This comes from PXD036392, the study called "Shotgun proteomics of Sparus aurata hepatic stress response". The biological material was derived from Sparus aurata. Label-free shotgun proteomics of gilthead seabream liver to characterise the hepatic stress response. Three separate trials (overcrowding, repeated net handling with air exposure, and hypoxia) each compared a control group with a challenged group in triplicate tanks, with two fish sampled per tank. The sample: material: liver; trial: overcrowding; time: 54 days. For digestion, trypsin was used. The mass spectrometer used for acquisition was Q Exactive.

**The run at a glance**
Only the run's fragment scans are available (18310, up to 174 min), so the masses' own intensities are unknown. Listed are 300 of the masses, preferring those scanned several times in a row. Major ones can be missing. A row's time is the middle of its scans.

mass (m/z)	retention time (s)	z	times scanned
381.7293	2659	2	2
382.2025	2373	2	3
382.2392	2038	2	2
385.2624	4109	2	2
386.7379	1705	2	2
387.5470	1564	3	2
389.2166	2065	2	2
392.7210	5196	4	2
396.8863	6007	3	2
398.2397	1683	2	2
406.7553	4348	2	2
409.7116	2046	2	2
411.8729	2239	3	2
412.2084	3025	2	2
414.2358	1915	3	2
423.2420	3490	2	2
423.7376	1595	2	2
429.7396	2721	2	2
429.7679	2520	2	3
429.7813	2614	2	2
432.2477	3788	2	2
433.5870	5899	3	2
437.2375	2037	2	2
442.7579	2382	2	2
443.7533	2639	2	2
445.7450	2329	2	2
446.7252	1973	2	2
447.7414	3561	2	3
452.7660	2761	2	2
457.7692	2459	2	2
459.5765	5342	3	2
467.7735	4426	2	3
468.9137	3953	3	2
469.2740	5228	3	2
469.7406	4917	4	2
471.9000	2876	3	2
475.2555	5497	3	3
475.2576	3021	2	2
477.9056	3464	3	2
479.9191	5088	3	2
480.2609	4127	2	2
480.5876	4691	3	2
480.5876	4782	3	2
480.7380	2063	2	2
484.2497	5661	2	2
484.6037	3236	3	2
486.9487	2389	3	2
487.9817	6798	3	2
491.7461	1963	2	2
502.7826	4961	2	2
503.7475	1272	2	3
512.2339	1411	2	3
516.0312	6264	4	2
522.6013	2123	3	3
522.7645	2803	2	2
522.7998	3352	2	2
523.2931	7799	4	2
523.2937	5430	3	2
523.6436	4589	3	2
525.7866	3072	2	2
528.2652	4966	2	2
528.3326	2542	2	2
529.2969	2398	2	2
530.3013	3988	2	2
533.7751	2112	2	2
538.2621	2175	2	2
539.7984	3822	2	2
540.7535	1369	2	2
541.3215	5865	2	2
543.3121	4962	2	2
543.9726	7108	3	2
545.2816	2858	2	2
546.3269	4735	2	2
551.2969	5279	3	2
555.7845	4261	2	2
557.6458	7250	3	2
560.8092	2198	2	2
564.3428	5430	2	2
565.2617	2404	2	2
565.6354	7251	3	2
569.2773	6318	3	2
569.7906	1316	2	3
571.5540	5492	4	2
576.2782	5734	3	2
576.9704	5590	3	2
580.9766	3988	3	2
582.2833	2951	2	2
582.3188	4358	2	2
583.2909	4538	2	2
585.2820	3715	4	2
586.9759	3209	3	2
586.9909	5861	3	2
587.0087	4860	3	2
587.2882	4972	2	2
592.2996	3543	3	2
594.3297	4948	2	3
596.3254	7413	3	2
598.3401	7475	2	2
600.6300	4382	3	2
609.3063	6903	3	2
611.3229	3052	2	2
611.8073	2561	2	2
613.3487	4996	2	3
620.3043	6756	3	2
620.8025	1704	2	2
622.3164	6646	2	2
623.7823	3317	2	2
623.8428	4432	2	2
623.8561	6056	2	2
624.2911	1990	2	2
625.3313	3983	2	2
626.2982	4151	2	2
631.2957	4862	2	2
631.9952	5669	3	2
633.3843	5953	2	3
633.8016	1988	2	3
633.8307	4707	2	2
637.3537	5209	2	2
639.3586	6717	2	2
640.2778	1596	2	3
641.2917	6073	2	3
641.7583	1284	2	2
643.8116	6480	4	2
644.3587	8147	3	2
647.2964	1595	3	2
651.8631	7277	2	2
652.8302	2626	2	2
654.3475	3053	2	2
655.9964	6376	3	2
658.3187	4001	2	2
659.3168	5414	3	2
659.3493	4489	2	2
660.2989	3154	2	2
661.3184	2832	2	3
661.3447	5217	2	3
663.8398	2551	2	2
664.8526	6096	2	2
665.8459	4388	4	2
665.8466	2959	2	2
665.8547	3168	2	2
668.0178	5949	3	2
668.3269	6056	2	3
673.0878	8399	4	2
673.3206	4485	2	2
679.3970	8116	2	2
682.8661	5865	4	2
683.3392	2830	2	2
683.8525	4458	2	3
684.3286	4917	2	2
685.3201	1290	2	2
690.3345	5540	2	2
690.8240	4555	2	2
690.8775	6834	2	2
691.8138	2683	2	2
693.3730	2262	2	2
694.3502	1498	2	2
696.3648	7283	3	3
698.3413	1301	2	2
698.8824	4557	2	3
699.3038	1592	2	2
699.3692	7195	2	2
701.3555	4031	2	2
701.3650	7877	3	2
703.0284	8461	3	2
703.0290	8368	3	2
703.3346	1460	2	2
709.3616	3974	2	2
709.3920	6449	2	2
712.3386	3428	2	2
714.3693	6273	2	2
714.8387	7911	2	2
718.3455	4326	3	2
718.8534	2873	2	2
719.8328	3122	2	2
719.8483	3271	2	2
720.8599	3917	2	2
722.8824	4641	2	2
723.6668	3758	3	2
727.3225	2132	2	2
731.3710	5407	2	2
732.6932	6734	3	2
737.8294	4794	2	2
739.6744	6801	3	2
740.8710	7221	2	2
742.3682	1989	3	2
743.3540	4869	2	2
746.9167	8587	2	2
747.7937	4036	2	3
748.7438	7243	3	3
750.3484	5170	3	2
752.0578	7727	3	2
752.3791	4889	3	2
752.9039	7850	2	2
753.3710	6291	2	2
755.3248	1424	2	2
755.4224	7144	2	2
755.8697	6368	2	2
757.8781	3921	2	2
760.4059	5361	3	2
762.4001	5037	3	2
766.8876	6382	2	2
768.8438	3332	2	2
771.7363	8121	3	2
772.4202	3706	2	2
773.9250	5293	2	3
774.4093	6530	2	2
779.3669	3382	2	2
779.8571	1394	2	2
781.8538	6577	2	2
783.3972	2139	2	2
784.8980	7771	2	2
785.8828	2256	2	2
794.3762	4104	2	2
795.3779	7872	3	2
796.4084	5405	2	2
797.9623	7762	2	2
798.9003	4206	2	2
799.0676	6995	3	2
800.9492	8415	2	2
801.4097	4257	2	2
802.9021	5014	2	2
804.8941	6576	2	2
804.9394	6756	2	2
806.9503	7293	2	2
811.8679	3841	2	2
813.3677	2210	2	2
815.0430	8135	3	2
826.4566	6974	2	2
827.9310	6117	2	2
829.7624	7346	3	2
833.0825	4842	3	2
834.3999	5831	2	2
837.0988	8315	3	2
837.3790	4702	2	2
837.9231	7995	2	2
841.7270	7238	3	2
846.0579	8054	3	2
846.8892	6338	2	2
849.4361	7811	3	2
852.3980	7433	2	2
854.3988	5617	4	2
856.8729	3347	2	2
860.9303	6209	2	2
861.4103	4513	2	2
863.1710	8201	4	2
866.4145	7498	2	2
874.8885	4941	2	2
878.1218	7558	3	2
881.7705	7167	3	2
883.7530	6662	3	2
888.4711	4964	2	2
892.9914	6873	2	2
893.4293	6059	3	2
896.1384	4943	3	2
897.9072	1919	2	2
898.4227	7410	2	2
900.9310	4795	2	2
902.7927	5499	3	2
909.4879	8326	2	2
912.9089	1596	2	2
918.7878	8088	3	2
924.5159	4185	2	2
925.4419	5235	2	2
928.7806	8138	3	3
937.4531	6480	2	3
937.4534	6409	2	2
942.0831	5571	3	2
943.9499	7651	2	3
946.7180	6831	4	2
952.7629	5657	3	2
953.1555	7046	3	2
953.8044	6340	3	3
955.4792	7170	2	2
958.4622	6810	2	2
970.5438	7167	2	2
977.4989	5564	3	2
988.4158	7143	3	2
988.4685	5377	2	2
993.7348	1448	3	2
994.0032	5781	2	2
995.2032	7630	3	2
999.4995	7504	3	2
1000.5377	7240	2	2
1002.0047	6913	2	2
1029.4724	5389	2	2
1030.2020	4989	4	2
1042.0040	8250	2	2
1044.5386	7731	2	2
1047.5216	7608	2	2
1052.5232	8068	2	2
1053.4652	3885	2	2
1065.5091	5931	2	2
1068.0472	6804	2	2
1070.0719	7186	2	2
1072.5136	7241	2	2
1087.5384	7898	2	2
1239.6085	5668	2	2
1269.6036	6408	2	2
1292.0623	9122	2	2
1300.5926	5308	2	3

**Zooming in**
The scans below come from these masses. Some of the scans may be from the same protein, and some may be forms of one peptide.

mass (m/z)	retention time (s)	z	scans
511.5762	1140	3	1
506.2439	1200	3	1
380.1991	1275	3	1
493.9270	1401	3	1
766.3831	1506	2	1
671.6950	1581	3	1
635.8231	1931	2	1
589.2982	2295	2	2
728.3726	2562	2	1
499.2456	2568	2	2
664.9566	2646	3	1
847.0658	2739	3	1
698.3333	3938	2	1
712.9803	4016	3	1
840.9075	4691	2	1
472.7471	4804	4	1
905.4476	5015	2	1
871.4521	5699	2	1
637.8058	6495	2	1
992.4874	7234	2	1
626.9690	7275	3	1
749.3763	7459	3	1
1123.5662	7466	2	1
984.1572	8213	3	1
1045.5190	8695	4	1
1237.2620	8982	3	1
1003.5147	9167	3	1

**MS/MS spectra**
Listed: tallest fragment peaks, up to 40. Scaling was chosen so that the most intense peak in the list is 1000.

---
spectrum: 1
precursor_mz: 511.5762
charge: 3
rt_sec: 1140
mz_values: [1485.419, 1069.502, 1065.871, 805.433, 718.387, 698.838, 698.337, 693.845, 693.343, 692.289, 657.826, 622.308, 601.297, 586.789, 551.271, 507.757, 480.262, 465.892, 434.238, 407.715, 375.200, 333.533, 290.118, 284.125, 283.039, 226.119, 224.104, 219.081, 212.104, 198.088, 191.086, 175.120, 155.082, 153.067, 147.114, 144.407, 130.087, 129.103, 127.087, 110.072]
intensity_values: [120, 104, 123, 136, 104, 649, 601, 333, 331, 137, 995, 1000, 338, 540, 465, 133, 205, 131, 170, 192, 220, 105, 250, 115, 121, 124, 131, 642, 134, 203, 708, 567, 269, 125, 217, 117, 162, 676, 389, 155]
Peptide matches:
1) M[+15.9949]AAAASAEGRPEAER [99%]
Protein: Spectrin beta chain (SPTB, A0A671YX31)
Ion assignments:
* 155.082 = b2-CH4SO
* 175.120 = y1
* 191.086 = a2
* 219.081 = b2
* 226.119 = b3-CH4SO
* 290.118 = b3
* 375.200 = y3
* 407.715 = y7^2
* 507.757 = y9^2
* 551.271 = y10^2
* 586.789 = y11^2
* 601.297 = y5
* 622.308 = y12^2
* 657.826 = y13^2
* 693.343 = y14^2
* 693.845 = y14^2 iso1

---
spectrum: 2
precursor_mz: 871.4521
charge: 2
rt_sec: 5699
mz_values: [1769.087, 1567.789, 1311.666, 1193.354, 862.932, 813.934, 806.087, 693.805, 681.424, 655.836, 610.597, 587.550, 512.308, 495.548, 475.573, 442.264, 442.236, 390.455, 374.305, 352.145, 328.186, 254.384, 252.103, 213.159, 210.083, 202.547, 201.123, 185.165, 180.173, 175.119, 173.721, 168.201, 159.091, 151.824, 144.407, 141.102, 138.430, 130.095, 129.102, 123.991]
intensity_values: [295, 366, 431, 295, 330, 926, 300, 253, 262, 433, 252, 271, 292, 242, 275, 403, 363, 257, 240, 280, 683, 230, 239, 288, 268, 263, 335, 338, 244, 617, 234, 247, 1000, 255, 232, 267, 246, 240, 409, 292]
Peptide matches: unknown

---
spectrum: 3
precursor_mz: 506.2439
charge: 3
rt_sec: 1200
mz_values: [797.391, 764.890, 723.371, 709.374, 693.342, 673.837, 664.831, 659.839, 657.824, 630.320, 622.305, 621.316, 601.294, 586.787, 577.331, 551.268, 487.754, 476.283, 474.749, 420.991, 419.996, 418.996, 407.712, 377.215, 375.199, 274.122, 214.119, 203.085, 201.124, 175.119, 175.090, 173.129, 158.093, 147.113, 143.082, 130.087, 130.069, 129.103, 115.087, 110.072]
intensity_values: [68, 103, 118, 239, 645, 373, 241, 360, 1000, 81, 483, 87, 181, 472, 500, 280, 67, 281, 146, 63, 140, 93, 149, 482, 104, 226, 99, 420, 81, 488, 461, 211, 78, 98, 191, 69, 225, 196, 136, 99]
Relative to scan 1, the neutral mass is about 16.00 Da lighter. The peaks in common include that scan's y3, y5, y7^2, y10^2, y11^2, y12^2, y13^2 and y14^2. Shifted by that mass: that scan's b2 to 203.085, b3 to 274.122.
Peptide matches:
1) MAAAASAEGRPEAER [99%]
Protein: Spectrin beta chain (SPTB, A0A671YX31)
Ion assignments:
* 115.087 = int(AA-CO)
* 143.082 = int(AA)
* 158.093 = y1-NH3
* 175.090 = a2
* 175.119 = y1
* 203.085 = b2
* 214.119 = int(AAA)
* 274.122 = b3
* 375.199 = y3
* 407.712 = y7^2
* 551.268 = y10^2
* 586.787 = y11^2
* 601.294 = y5
* 622.305 = y12^2
* 657.824 = y13^2
* 693.342 = y14^2
* 797.391 = y7-NH3

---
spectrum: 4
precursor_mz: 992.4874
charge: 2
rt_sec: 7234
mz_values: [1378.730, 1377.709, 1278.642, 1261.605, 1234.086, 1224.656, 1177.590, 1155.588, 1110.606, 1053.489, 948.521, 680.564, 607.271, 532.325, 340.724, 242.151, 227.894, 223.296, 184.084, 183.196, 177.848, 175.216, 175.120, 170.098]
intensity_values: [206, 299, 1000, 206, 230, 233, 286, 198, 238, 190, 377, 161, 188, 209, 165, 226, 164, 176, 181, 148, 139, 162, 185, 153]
Peptide matches:
1) LTDYNVTNDSTIDLMLR [90%]
Protein: ISG15 ubiquitin like modifier (LOC115581767, A0A671XAL2)
Ion assignments:
* 175.120 = y1
* 532.325 = y4
* 607.271 = b5
* 948.521 = y8
* 1177.590 = y10
* 1261.605 = y11-NH3
* 1278.642 = y11
* 1377.709 = y12

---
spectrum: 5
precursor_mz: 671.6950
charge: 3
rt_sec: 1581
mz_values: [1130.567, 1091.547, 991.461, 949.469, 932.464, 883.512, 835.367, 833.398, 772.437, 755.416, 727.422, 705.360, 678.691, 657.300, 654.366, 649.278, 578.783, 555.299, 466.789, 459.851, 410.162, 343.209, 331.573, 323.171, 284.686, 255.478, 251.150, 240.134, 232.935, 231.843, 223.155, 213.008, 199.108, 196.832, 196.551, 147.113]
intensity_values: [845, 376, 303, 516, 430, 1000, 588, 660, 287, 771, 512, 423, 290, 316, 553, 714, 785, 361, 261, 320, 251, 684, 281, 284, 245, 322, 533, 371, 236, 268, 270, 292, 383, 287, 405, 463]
Peptide matches:
1) RQVGNVTKPTVAISQDGDK [90%]
Protein: Cellular retinoic acid-binding protein 1 (FABP7, A0A671TSV1)
Ion assignments:
* 147.113 = y1
* 555.299 = b5
* 649.278 = y6
* 654.366 = b6
* 727.422 = a7
* 755.416 = b7
* 833.398 = y8
* 883.512 = b8
* 932.464 = y9
* 1130.567 = y11

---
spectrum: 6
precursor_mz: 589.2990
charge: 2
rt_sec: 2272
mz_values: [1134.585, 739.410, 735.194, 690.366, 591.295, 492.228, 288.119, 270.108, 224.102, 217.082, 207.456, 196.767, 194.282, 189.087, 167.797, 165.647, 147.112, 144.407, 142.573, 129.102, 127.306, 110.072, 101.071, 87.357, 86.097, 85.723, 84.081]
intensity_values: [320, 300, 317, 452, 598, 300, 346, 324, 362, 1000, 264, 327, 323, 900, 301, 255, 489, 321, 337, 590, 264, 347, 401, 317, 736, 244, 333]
Peptide matches:
1) SEASLVVEESK [99%]
Protein: Tripartite motif containing 25 (trim25, A0A671TFY1)
Ion assignments:
* 84.081 = Imm-K-NH3
* 86.097 = Imm-L/I
* 129.102 = y1-H2O
* 147.112 = y1
* 189.087 = a2
* 217.082 = b2
* 270.108 = b3-H2O
* 288.119 = b3
* 492.228 = y4
* 591.295 = y5
* 690.366 = y6

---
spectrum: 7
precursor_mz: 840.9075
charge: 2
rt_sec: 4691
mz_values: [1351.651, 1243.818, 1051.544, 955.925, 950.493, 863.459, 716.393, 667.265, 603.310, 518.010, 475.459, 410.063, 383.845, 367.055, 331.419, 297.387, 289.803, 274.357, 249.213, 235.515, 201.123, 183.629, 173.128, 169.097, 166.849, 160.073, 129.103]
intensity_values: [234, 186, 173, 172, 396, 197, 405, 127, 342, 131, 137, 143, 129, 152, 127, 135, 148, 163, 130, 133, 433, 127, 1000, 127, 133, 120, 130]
Peptide matches: unidentified

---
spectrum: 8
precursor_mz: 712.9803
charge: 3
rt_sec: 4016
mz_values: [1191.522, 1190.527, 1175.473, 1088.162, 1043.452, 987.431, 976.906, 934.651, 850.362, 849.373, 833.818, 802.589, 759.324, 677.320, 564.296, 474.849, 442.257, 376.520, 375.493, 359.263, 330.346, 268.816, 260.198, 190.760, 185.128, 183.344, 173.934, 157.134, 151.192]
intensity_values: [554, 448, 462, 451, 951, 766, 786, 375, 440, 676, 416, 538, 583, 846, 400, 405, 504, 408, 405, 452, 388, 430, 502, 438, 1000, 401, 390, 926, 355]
Peptide matches:
1) IAGSYEYYFGHGDTEQSGR [90%]
Protein: Glycogen debranching enzyme (AGL, A0A671UB96)
Ion assignments:
* 157.134 = a2
* 185.128 = b2
* 677.320 = y6
* 849.373 = y8
* 976.906 = y17^2
* 1043.452 = y10
* 1190.527 = y11
* 1191.522 = y11 iso1

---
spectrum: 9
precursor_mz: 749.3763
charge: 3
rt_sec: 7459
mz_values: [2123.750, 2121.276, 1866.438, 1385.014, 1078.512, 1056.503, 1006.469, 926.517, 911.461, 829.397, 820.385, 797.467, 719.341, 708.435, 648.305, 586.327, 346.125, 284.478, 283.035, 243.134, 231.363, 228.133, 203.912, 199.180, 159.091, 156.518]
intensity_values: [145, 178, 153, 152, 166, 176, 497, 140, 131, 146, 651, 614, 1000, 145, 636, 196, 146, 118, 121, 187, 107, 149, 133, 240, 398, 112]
Peptide matches:
1) VNSNLETAVQLAWTAGSNNTR [90%]
Protein: Non-selective voltage-gated ion channel VDAC3 (vdac3, A0A671YLW9)
Ion assignments:
* 159.091 = Imm-W
* 228.133 = int(NL)
* 243.134 = int(LE)
* 648.305 = y6
* 719.341 = y7
* 820.385 = y8
* 829.397 = b8
* 1006.469 = y9

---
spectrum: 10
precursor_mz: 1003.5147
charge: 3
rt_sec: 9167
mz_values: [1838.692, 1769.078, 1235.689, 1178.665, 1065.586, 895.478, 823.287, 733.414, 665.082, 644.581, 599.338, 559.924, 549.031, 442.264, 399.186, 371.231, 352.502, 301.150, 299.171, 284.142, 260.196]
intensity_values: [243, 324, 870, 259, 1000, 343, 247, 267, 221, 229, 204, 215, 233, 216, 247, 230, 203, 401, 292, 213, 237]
Peptide matches:
1) SVNPSVDIGQIEGAFMQGLGLYTLEELK [60%]
Protein: Xanthine dehydrogenase/oxidase (LOC115577014, A0A671YSL1), if the peptide is right
Ion assignments:
* 260.196 = y2
* 299.171 = int(IGQ)
* 301.150 = b3
* 371.231 = y3-H2O
* 399.186 = int(PSVD)
* 895.478 = y7
* 1065.586 = y9
* 1178.665 = y10
* 1235.689 = y11

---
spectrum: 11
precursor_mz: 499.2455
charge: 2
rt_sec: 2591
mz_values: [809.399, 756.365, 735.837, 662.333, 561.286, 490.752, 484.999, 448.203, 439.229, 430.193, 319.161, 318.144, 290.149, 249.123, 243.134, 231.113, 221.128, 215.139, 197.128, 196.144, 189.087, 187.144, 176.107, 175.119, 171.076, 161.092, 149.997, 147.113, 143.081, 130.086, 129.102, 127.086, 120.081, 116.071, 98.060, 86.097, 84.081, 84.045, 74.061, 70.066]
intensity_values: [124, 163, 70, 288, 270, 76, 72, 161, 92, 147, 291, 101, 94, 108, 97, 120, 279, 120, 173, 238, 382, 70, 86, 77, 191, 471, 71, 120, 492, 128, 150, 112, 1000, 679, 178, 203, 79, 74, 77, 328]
Peptide matches:
1) STFTLEGDK [99%]
Protein: Cellular retinoic acid-binding protein 1 (FABP7, A0A671TSV1)
Ion assignments:
* 74.061 = Imm-T
* 84.045 = Imm-E-H2O
* 84.081 = Imm-K-NH3
* 86.097 = Imm-L/I
* 120.081 = Imm-F
* 129.102 = y1-H2O
* 130.086 = y1-NH3
* 147.113 = y1
* 161.092 = a2
* 171.076 = b2-H2O
* 187.144 = int(TL-CO)
* 189.087 = b2
* 197.128 = int(TL-H2O)
* 215.139 = int(TL)
* 221.128 = int(TF-CO)
* 231.113 = int(TF-H2O)
* 243.134 = int(LE)
* 249.123 = int(TF)
* 318.144 = b3-H2O
* 319.161 = y3
* 430.193 = y4-H2O
* 448.203 = y4
* 561.286 = y5
* 662.333 = y6
* 809.399 = y7

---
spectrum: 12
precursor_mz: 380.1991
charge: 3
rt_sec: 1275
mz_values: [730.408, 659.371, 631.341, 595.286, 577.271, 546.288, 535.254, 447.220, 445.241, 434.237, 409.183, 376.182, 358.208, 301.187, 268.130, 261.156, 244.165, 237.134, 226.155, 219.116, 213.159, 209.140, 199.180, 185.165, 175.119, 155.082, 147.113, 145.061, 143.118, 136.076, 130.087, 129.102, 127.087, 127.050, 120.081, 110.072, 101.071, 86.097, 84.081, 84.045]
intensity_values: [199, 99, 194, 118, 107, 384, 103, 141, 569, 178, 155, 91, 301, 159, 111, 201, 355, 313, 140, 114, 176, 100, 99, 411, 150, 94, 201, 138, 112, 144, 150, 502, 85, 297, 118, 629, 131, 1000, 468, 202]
Peptide matches:
1) GDVHVSVSGGPK [99%]
Protein: Sex hormone-binding globulin (shbg, A0A671VTK7)
Ion assignments:
* 84.081 = Imm-K-NH3
* 110.072 = Imm-H
* 129.102 = y1-H2O
* 130.087 = y1-NH3
* 145.061 = a2
* 147.113 = y1
* 226.155 = y2-H2O
* 244.165 = y2
* 301.187 = y3
* 358.208 = y4
* 409.183 = b4
* 434.237 = y9^2
* 445.241 = y5
* 577.271 = b6-H2O
* 595.286 = b6
* 631.341 = y7
* 730.408 = y8

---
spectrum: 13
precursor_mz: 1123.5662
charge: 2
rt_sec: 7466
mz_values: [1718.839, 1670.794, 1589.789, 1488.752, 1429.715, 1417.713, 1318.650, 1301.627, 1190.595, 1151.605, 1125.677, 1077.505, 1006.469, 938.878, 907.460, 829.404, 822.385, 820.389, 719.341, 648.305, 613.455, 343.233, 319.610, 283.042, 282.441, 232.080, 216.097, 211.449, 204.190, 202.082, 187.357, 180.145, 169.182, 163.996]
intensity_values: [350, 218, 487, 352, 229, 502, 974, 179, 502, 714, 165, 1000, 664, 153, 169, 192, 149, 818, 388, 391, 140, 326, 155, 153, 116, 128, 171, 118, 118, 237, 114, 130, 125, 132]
The same neutral mass as scan 9, at another charge and at about the same time. The peaks in common include that scan's b8, y6, y7, y8 and y9.
Peptide matches:
1) VNSNLETAVQLAWTAGSNNTR [99%]
Protein: Non-selective voltage-gated ion channel VDAC3 (vdac3, A0A671YLW9)
Ion assignments:
* 202.082 = int(NS)
* 216.097 = int(NT)
* 648.305 = y6
* 719.341 = y7
* 820.389 = y8
* 829.404 = b8
* 907.460 = y17-H2O^2
* 1006.469 = y9
* 1077.505 = y10
* 1151.605 = b11-H2O
* 1190.595 = y11
* 1301.627 = y12-NH3
* 1318.650 = y12
* 1417.713 = y13
* 1488.752 = y14
* 1589.789 = y15
* 1718.839 = y16

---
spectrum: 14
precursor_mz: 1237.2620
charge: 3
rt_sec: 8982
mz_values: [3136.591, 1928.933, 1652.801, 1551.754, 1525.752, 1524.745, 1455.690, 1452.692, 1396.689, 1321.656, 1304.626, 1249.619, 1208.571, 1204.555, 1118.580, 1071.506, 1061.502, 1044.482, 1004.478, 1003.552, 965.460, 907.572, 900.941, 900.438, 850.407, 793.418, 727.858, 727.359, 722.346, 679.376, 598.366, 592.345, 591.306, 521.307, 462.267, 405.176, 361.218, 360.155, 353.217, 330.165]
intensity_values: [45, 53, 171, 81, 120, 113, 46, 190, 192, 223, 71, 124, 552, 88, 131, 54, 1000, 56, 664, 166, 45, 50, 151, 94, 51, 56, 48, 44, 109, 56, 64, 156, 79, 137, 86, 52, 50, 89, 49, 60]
Peptide matches:
1) [-17.0265]-QKPALASGGPIDMFGAQFETEVMLFGPGQMETSVR [99%]
Protein: 3-hydroxyanthranilate 3,4-dioxygenase (HAAO, A0A671V7P0)
Ion assignments:
* 330.165 = int(TEV)
* 353.217 = int(PALA)
* 360.155 = int(IDM)
* 361.218 = y3
* 405.176 = int(QFE)
* 462.267 = y4
* 521.307 = b5
* 591.306 = y5
* 592.345 = b6
* 679.376 = b7
* 722.346 = y6
* 727.359 = b15^2
* 727.858 = b15^2 iso1
* 793.418 = b9
* 850.407 = y7
* 900.438 = b18^2
* 900.941 = b18^2 iso1
* 1003.552 = b11
* 1004.478 = y9
* 1044.482 = y10-NH3
* 1061.502 = y10
* 1118.580 = b12
* 1208.571 = y11
* 1249.619 = b13
* 1304.626 = y12-NH3
* 1321.656 = y12
* 1396.689 = b14
* 1452.692 = y13
* 1524.745 = b16
* 1525.752 = b16 iso1
* 1551.754 = y14
* 1652.801 = b17
* 1928.933 = b19

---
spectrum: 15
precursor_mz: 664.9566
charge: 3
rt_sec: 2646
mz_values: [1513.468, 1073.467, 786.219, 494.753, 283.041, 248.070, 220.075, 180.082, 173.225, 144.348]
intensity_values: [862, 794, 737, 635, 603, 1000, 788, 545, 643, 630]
Peptide matches:
1) C[+57.0215]SLTLNC[+57.0215]AGNEDHC[+57.0215]ITK [60%]
Protein: UPAR/Ly6 domain-containing protein (LOC115567119, A0A671XIT9), if the peptide is right
Ion assignments:
* 220.075 = a2
* 248.070 = b2
* 1073.467 = y9

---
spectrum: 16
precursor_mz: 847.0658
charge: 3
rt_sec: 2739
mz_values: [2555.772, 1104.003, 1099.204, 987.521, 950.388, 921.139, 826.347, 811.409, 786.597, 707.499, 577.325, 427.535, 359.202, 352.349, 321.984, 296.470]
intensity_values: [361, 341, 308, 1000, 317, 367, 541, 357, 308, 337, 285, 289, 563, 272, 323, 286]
Peptide matches:
1) TNSGSHGNAPANDESINTNSLVSPR [60%]
Protein: FERM domain containing kindlin 3b (FERMT3, A0A671WZX9), if the peptide is right
Ion assignments:
* 359.202 = y3
* 826.347 = b9
* 987.521 = y9

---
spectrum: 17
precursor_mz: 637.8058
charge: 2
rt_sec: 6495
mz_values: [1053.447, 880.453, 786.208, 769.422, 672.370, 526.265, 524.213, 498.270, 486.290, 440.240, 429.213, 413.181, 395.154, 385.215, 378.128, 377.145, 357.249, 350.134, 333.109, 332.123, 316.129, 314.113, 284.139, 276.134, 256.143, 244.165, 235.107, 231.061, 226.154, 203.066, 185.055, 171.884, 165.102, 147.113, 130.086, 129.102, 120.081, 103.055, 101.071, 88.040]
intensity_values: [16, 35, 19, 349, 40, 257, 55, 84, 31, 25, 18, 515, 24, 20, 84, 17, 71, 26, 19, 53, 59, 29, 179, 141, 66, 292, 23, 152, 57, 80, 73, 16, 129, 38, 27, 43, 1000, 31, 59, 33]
Peptide matches:
1) DDFQPWEIPK [99%]
Protein: Ependymin-2-like (LOC115590600, A0A671U347)
Ion assignments:
* 88.040 = a1
* 101.071 = Imm-Q
* 120.081 = Imm-F
* 129.102 = y1-H2O
* 130.086 = y1-NH3
* 147.113 = y1
* 203.066 = a2
* 226.154 = y2-H2O
* 231.061 = b2
* 244.165 = y2
* 256.143 = int(PW-CO)
* 276.134 = int(FQ)
* 284.139 = int(PW)
* 316.129 = int(WE)
* 350.134 = a3
* 357.249 = y3
* 378.128 = b3
* 385.215 = y6^2
* 413.181 = int(PWE)
* 429.213 = int(WEI)
* 440.240 = y7-H2O^2
* 486.290 = y4
* 526.265 = int(PWEI)
* 672.370 = y5
* 769.422 = y6
* 880.453 = y7-NH3

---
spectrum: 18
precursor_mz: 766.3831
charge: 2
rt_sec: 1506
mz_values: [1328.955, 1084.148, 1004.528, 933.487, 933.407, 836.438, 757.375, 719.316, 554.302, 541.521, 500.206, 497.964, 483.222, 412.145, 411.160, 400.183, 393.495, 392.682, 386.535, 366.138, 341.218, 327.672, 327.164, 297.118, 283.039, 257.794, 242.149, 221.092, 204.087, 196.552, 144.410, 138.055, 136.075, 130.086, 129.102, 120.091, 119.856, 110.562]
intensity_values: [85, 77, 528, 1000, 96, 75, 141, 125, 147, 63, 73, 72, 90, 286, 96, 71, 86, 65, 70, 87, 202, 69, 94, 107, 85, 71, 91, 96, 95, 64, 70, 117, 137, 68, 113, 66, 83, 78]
Peptide matches:
1) QGQDVAPAPNPGPQR [90%]
Protein: Microtubule-associated protein RP/EB family member 1 (MAPRE3, A0A671Z3K3)
Ion assignments:
* 297.118 = b3-NH3
* 400.183 = int(GQDV)
* 411.160 = b4-H2O
* 412.145 = b4-NH3
* 554.302 = y5
* 757.375 = precursor-H2O^2
* 836.438 = y8
* 933.487 = y9
* 1004.528 = y10

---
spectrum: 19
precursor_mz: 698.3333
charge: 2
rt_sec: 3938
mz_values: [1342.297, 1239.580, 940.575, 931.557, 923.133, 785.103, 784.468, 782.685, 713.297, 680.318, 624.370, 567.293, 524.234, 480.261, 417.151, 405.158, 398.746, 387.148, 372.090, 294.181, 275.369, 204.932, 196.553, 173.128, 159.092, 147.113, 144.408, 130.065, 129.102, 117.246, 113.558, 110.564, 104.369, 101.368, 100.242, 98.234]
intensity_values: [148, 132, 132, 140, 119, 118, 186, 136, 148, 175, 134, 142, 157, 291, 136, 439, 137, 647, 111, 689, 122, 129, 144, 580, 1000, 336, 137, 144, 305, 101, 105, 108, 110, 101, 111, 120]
Peptide matches: unknown

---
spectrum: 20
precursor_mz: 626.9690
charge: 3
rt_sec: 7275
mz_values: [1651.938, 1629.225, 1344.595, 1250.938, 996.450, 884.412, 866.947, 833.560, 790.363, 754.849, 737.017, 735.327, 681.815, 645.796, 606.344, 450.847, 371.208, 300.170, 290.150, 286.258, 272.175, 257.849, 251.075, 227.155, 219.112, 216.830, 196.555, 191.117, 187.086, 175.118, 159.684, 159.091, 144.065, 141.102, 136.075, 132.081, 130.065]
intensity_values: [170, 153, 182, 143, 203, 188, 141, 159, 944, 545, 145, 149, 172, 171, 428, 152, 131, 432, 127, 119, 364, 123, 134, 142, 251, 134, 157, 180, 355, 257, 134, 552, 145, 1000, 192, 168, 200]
Peptide matches:
1) LWAFANYEYDAFGRR [90%]
Protein: Ependymin-2-like (LOC115590600, A0A671U347)
Ion assignments:
* 136.075 = Imm-Y
* 159.091 = Imm-W
* 175.118 = y1
* 191.117 = int(AF-CO)
* 219.112 = int(AF)
* 272.175 = a2
* 290.150 = int(AFA)
* 300.170 = b2
* 371.208 = b3
* 606.344 = y5
* 645.796 = y10^2
* 754.849 = y12^2
* 790.363 = y13^2
* 996.450 = y8-NH3
* 1344.595 = b11

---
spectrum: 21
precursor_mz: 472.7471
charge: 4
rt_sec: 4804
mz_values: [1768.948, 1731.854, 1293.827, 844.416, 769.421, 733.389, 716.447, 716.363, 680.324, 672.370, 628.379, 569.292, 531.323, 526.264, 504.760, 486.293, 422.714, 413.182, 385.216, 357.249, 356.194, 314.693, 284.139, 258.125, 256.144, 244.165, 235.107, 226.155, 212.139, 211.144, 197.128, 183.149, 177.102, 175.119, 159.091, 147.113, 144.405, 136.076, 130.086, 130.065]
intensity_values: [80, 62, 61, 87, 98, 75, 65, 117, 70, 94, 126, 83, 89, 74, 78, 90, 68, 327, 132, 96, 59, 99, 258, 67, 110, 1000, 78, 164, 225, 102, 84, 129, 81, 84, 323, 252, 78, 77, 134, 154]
Relative to scan 17, the neutral mass is about 613.36 Da heavier. The peaks in common include that scan's y1, y2, y3, y4, y5, y6 and y6^2. Moved by the same mass: scan 17's b2 to 844.416 (b7 here).
Peptide matches:
1) KM[+15.9949]PLKDDFQPWEIPK [99%]
Protein: Ependymin-2-like (LOC115590600, A0A671U347)
Ion assignments:
* 130.086 = y1-NH3
* 147.113 = y1
* 159.091 = Imm-W
* 183.149 = int(PL-CO)
* 211.144 = int(PL)
* 212.139 = b2-CH4SO
* 226.155 = y2-H2O
* 244.165 = y2
* 256.144 = int(PW-CO)
* 258.125 = b2-H2O
* 284.139 = int(PW)
* 356.194 = b6-H2O^2
* 357.249 = y3
* 385.216 = y6^2
* 413.182 = int(PWE)
* 422.714 = b7^2
* 486.293 = y4
* 526.264 = int(PWEI)
* 569.292 = int(PLKDD)
* 672.370 = y5
* 716.363 = int(PLKDDF)
* 769.421 = y6
* 844.416 = b7

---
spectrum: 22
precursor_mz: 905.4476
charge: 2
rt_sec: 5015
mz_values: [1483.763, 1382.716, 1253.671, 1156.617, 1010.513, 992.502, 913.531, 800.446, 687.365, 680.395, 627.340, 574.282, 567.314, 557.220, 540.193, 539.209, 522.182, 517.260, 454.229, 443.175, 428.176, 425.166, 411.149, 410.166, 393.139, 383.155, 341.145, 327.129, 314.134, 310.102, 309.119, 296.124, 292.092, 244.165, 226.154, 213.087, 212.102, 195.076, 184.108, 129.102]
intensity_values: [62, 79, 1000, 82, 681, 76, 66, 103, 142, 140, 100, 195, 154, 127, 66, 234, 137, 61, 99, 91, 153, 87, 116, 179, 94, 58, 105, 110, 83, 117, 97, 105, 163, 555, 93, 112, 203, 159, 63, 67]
Peptide matches:
1) NPDTEPGGELLLGGTDPK [99%]
Protein: Cathepsin D (CTSDb, A0A024CHZ8)
Ion assignments:
* 129.102 = y1-H2O
* 184.108 = a2
* 195.076 = b2-NH3
* 212.102 = b2
* 213.087 = int(PD)
* 226.154 = y2-H2O
* 244.165 = y2
* 296.124 = int(PDT-H2O)
* 309.119 = b3-H2O
* 310.102 = b3-NH3
* 314.134 = int(PDT)
* 327.129 = b3
* 341.145 = int(EPGG)
* 410.166 = b4-H2O
* 411.149 = b4-NH3
* 428.176 = b4
* 443.175 = int(PDTE)
* 454.229 = int(PGGEL)
* 517.260 = y5
* 539.209 = b5-H2O
* 540.193 = b5-NH3
* 557.220 = b5
* 567.314 = int(PGGELL)
* 574.282 = y6
* 627.340 = y13^2
* 687.365 = y7
* 800.446 = y8
* 913.531 = y9
* 1156.617 = y12
* 1253.671 = y13
* 1382.716 = y14
* 1483.763 = y15

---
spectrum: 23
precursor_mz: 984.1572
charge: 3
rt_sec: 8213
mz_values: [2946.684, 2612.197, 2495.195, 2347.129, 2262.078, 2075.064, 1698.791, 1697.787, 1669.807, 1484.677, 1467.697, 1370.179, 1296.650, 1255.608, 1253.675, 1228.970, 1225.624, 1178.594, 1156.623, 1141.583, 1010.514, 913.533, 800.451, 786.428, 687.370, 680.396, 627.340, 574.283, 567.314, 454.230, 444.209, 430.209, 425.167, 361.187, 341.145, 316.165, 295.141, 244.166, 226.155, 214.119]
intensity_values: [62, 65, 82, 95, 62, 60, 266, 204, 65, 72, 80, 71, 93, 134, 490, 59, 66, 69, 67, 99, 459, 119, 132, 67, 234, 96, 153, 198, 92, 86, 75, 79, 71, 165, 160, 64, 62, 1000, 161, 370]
Relative to scan 22, this peptide measures about 1140.57 Da heavier. Shared peaks include that scan's y2, y6, y7, y8, y9, y12, y13 and y13^2. Moved by the same mass: scan 22's b3 to 1467.697 (b12 here), b5 to 1697.787 (b14 here).
Peptide matches:
1) NVFSFYLNRNPDTEPGGELLLGGTDPK [99%]
Protein: Cathepsin D (CTSDb, A0A024CHZ8)
Ion assignments:
* 214.119 = b2
* 226.155 = y2-H2O
* 244.166 = y2
* 341.145 = int(EPGG)
* 361.187 = b3
* 430.209 = b4-H2O
* 454.230 = int(PGGEL)
* 567.314 = int(PGGELL)
* 574.283 = y6
* 627.340 = y13^2
* 687.370 = y7
* 800.451 = y8
* 913.533 = y9
* 1141.583 = b9
* 1156.623 = y12
* 1178.594 = y22^2
* 1253.675 = y13
* 1296.650 = b24^2
* 1467.697 = b12
* 1669.807 = a14
* 1697.787 = b14
* 1698.791 = b14 iso1

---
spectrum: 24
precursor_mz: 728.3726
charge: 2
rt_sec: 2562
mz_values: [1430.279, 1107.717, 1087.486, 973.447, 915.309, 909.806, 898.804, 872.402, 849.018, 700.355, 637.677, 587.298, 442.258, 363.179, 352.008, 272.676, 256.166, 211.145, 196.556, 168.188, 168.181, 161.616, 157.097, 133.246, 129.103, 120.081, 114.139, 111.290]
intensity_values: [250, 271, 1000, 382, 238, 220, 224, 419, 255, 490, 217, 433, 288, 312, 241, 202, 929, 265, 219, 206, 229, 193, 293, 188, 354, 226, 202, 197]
Peptide matches:
1) GVVINTGDHTVMGR [99%]
Protein: Sodium/potassium-transporting ATPase subunit alpha (ATP1A1, A0A671YXN3)
Ion assignments:
* 129.103 = a2
* 157.097 = b2
* 256.166 = b3
* 363.179 = y3
* 700.355 = y6
* 872.402 = y8
* 973.447 = y9
* 1087.486 = y10

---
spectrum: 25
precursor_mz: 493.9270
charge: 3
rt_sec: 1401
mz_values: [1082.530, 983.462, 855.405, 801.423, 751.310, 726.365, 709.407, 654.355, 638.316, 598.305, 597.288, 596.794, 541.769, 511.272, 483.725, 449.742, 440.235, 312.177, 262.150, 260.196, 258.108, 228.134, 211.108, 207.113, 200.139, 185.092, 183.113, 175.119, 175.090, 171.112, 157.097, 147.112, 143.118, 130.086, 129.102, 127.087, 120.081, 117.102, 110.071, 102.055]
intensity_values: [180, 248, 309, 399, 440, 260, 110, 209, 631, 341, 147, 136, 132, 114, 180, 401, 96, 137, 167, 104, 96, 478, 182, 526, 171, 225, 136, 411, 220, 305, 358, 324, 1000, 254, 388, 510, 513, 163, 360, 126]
Peptide matches:
1) GIVQVQEQSAQHR [99%]
Protein: TBC1 domain family member 23 (TBC1D23, A0A671W6L2)
Ion assignments:
* 102.055 = Imm-E
* 110.071 = Imm-H
* 143.118 = a2
* 171.112 = b2
* 175.119 = y1
* 312.177 = y2
* 440.235 = y3
* 483.725 = y8-NH3^2
* 511.272 = y4
* 541.769 = y9^2
* 596.794 = y10-H2O^2
* 597.288 = y10-NH3^2
* 598.305 = y5
* 726.365 = y6
* 855.405 = y7
* 983.462 = y8
* 1082.530 = y9

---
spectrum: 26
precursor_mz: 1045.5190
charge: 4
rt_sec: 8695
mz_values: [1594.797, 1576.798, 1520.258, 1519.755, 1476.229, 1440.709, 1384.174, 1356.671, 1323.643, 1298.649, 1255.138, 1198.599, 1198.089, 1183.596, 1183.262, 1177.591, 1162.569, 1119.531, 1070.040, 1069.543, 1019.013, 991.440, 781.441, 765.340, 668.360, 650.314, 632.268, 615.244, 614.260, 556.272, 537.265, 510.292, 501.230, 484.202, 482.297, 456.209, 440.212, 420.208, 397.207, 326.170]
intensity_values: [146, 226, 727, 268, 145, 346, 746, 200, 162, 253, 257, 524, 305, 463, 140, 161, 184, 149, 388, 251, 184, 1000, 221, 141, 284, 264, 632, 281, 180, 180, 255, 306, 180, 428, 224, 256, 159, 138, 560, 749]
Peptide matches:
1) TDLGNMPLDALSALGDSLAADTPRPELPEVKPEDMVSEGK [90%]
Protein: Calpastatin (cast, A0A671UB59)
Ion assignments:
* 326.170 = int(PLD)
* 397.207 = int(PLDA)
* 420.208 = y4
* 484.202 = b5-NH3
* 501.230 = b5
* 510.292 = int(PLDAL)
* 614.260 = b6-H2O
* 615.244 = b6-NH3
* 632.268 = b6
* 650.314 = y6
* 765.340 = y7
* 991.440 = y9
* 1019.013 = y18^2
* 1069.543 = y19^2
* 1070.040 = y19^2 iso1
* 1119.531 = y10
* 1162.569 = y21^2
* 1183.262 = y34^3
* 1183.596 = y34^3 iso1
* 1198.089 = y22^2
* 1198.599 = b24^2
* 1384.174 = y26^2
* 1440.709 = y27^2
* 1476.229 = y28^2
* 1519.755 = y29^2
* 1520.258 = y29^2 iso1
* 1594.797 = b31^2

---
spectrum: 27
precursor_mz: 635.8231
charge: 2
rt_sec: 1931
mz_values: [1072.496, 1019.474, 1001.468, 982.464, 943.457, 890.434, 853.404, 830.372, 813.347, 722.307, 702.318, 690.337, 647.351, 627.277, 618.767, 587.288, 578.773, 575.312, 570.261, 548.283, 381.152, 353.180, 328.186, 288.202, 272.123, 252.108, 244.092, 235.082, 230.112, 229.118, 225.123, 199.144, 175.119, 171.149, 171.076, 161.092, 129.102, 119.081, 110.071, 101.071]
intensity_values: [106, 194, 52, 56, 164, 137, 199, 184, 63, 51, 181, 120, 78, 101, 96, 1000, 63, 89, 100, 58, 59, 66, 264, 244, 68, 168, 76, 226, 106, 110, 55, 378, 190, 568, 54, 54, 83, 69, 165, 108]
Peptide matches:
1) VVELQDPNSNR [99%]
Protein: Alpha-2-macroglobulin-like (LOC115569121, A0A671ULM8)
Ion assignments:
* 101.071 = Imm-Q
* 171.149 = a2
* 175.119 = y1
* 199.144 = b2
* 229.118 = int(VE)
* 244.092 = int(QD)
* 328.186 = b3
* 570.261 = y5-NH3
* 587.288 = y5
* 702.318 = y6
* 813.347 = y7-NH3
* 830.372 = y7
* 943.457 = y8
* 1072.496 = y9

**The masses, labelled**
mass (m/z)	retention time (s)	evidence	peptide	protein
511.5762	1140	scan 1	M[+15.9949]AAAASAEGRPEAER	SPTB
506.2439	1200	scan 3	MAAAASAEGRPEAER	SPTB
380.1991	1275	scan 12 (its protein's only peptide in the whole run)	GDVHVSVSGGPK	shbg (rests on one peptide)
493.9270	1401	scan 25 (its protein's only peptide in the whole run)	GIVQVQEQSAQHR	TBC1D23 (rests on one peptide)
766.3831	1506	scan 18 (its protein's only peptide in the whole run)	QGQDVAPAPNPGPQR	MAPRE3 (rests on one peptide)
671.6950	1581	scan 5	RQVGNVTKPTVAISQDGDK	FABP7
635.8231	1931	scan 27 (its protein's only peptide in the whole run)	VVELQDPNSNR	Alpha-2-macroglobulin-like (A0A671ULM8) (rests on one peptide)
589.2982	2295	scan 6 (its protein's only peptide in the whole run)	SEASLVVEESK	trim25 (rests on one peptide)
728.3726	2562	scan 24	GVVINTGDHTVMGR	ATP1A1
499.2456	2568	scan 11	STFTLEGDK	FABP7
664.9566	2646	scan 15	C[+57.0215]SLTLNC[+57.0215]AGNEDHC[+57.0215]ITK (uncertain)	UPAR/Ly6 domain-containing protein (A0A671XIT9), if the peptide is right
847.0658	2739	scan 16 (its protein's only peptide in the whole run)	TNSGSHGNAPANDESINTNSLVSPR (uncertain)	FERMT3, if the peptide is right (rests on one peptide)
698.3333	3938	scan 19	unlabelled	-
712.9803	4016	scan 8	IAGSYEYYFGHGDTEQSGR	AGL
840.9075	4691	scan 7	unlabelled	-
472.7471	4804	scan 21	KM[+15.9949]PLKDDFQPWEIPK	Ependymin-2-like (A0A671U347)
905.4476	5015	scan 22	NPDTEPGGELLLGGTDPK	CTSDb
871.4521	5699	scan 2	unlabelled	-
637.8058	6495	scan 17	DDFQPWEIPK	Ependymin-2-like (A0A671U347)
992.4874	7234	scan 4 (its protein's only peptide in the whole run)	LTDYNVTNDSTIDLMLR	ISG15 ubiquitin like modifier (A0A671XAL2) (rests on one peptide)
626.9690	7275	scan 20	LWAFANYEYDAFGRR	Ependymin-2-like (A0A671U347)
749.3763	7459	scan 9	VNSNLETAVQLAWTAGSNNTR	vdac3
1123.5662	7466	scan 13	VNSNLETAVQLAWTAGSNNTR	vdac3
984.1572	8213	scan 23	NVFSFYLNRNPDTEPGGELLLGGTDPK	CTSDb
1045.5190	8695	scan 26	TDLGNMPLDALSALGDSLAADTPRPELPEVKPEDMVSEGK	cast
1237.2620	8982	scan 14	[-17.0265]-QKPALASGGPIDMFGAQFETEVMLFGPGQMETSVR	HAAO
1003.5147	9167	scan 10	SVNPSVDIGQIEGAFMQGLGLYTLEELK (uncertain)	Xanthine dehydrogenase/oxidase (A0A671YSL1), if the peptide is right

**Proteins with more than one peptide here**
- Scans 5 and 11: 2 peptides of Cellular retinoic acid-binding protein 1 (FABP7, A0A671TSV1). These scans cover residues 31-49 and 83-91 of its 132 residues.
- Scans 17, 20 and 21: 3 peptides of Ependymin-2-like (LOC115590600, A0A671U347). These scans cover residues 41-55 and 94-108 of its 213 residues.
- Scans 22 and 23: 2 peptides of Cathepsin D (CTSDb, A0A024CHZ8). These scans cover residues 213-239 of its 396 residues.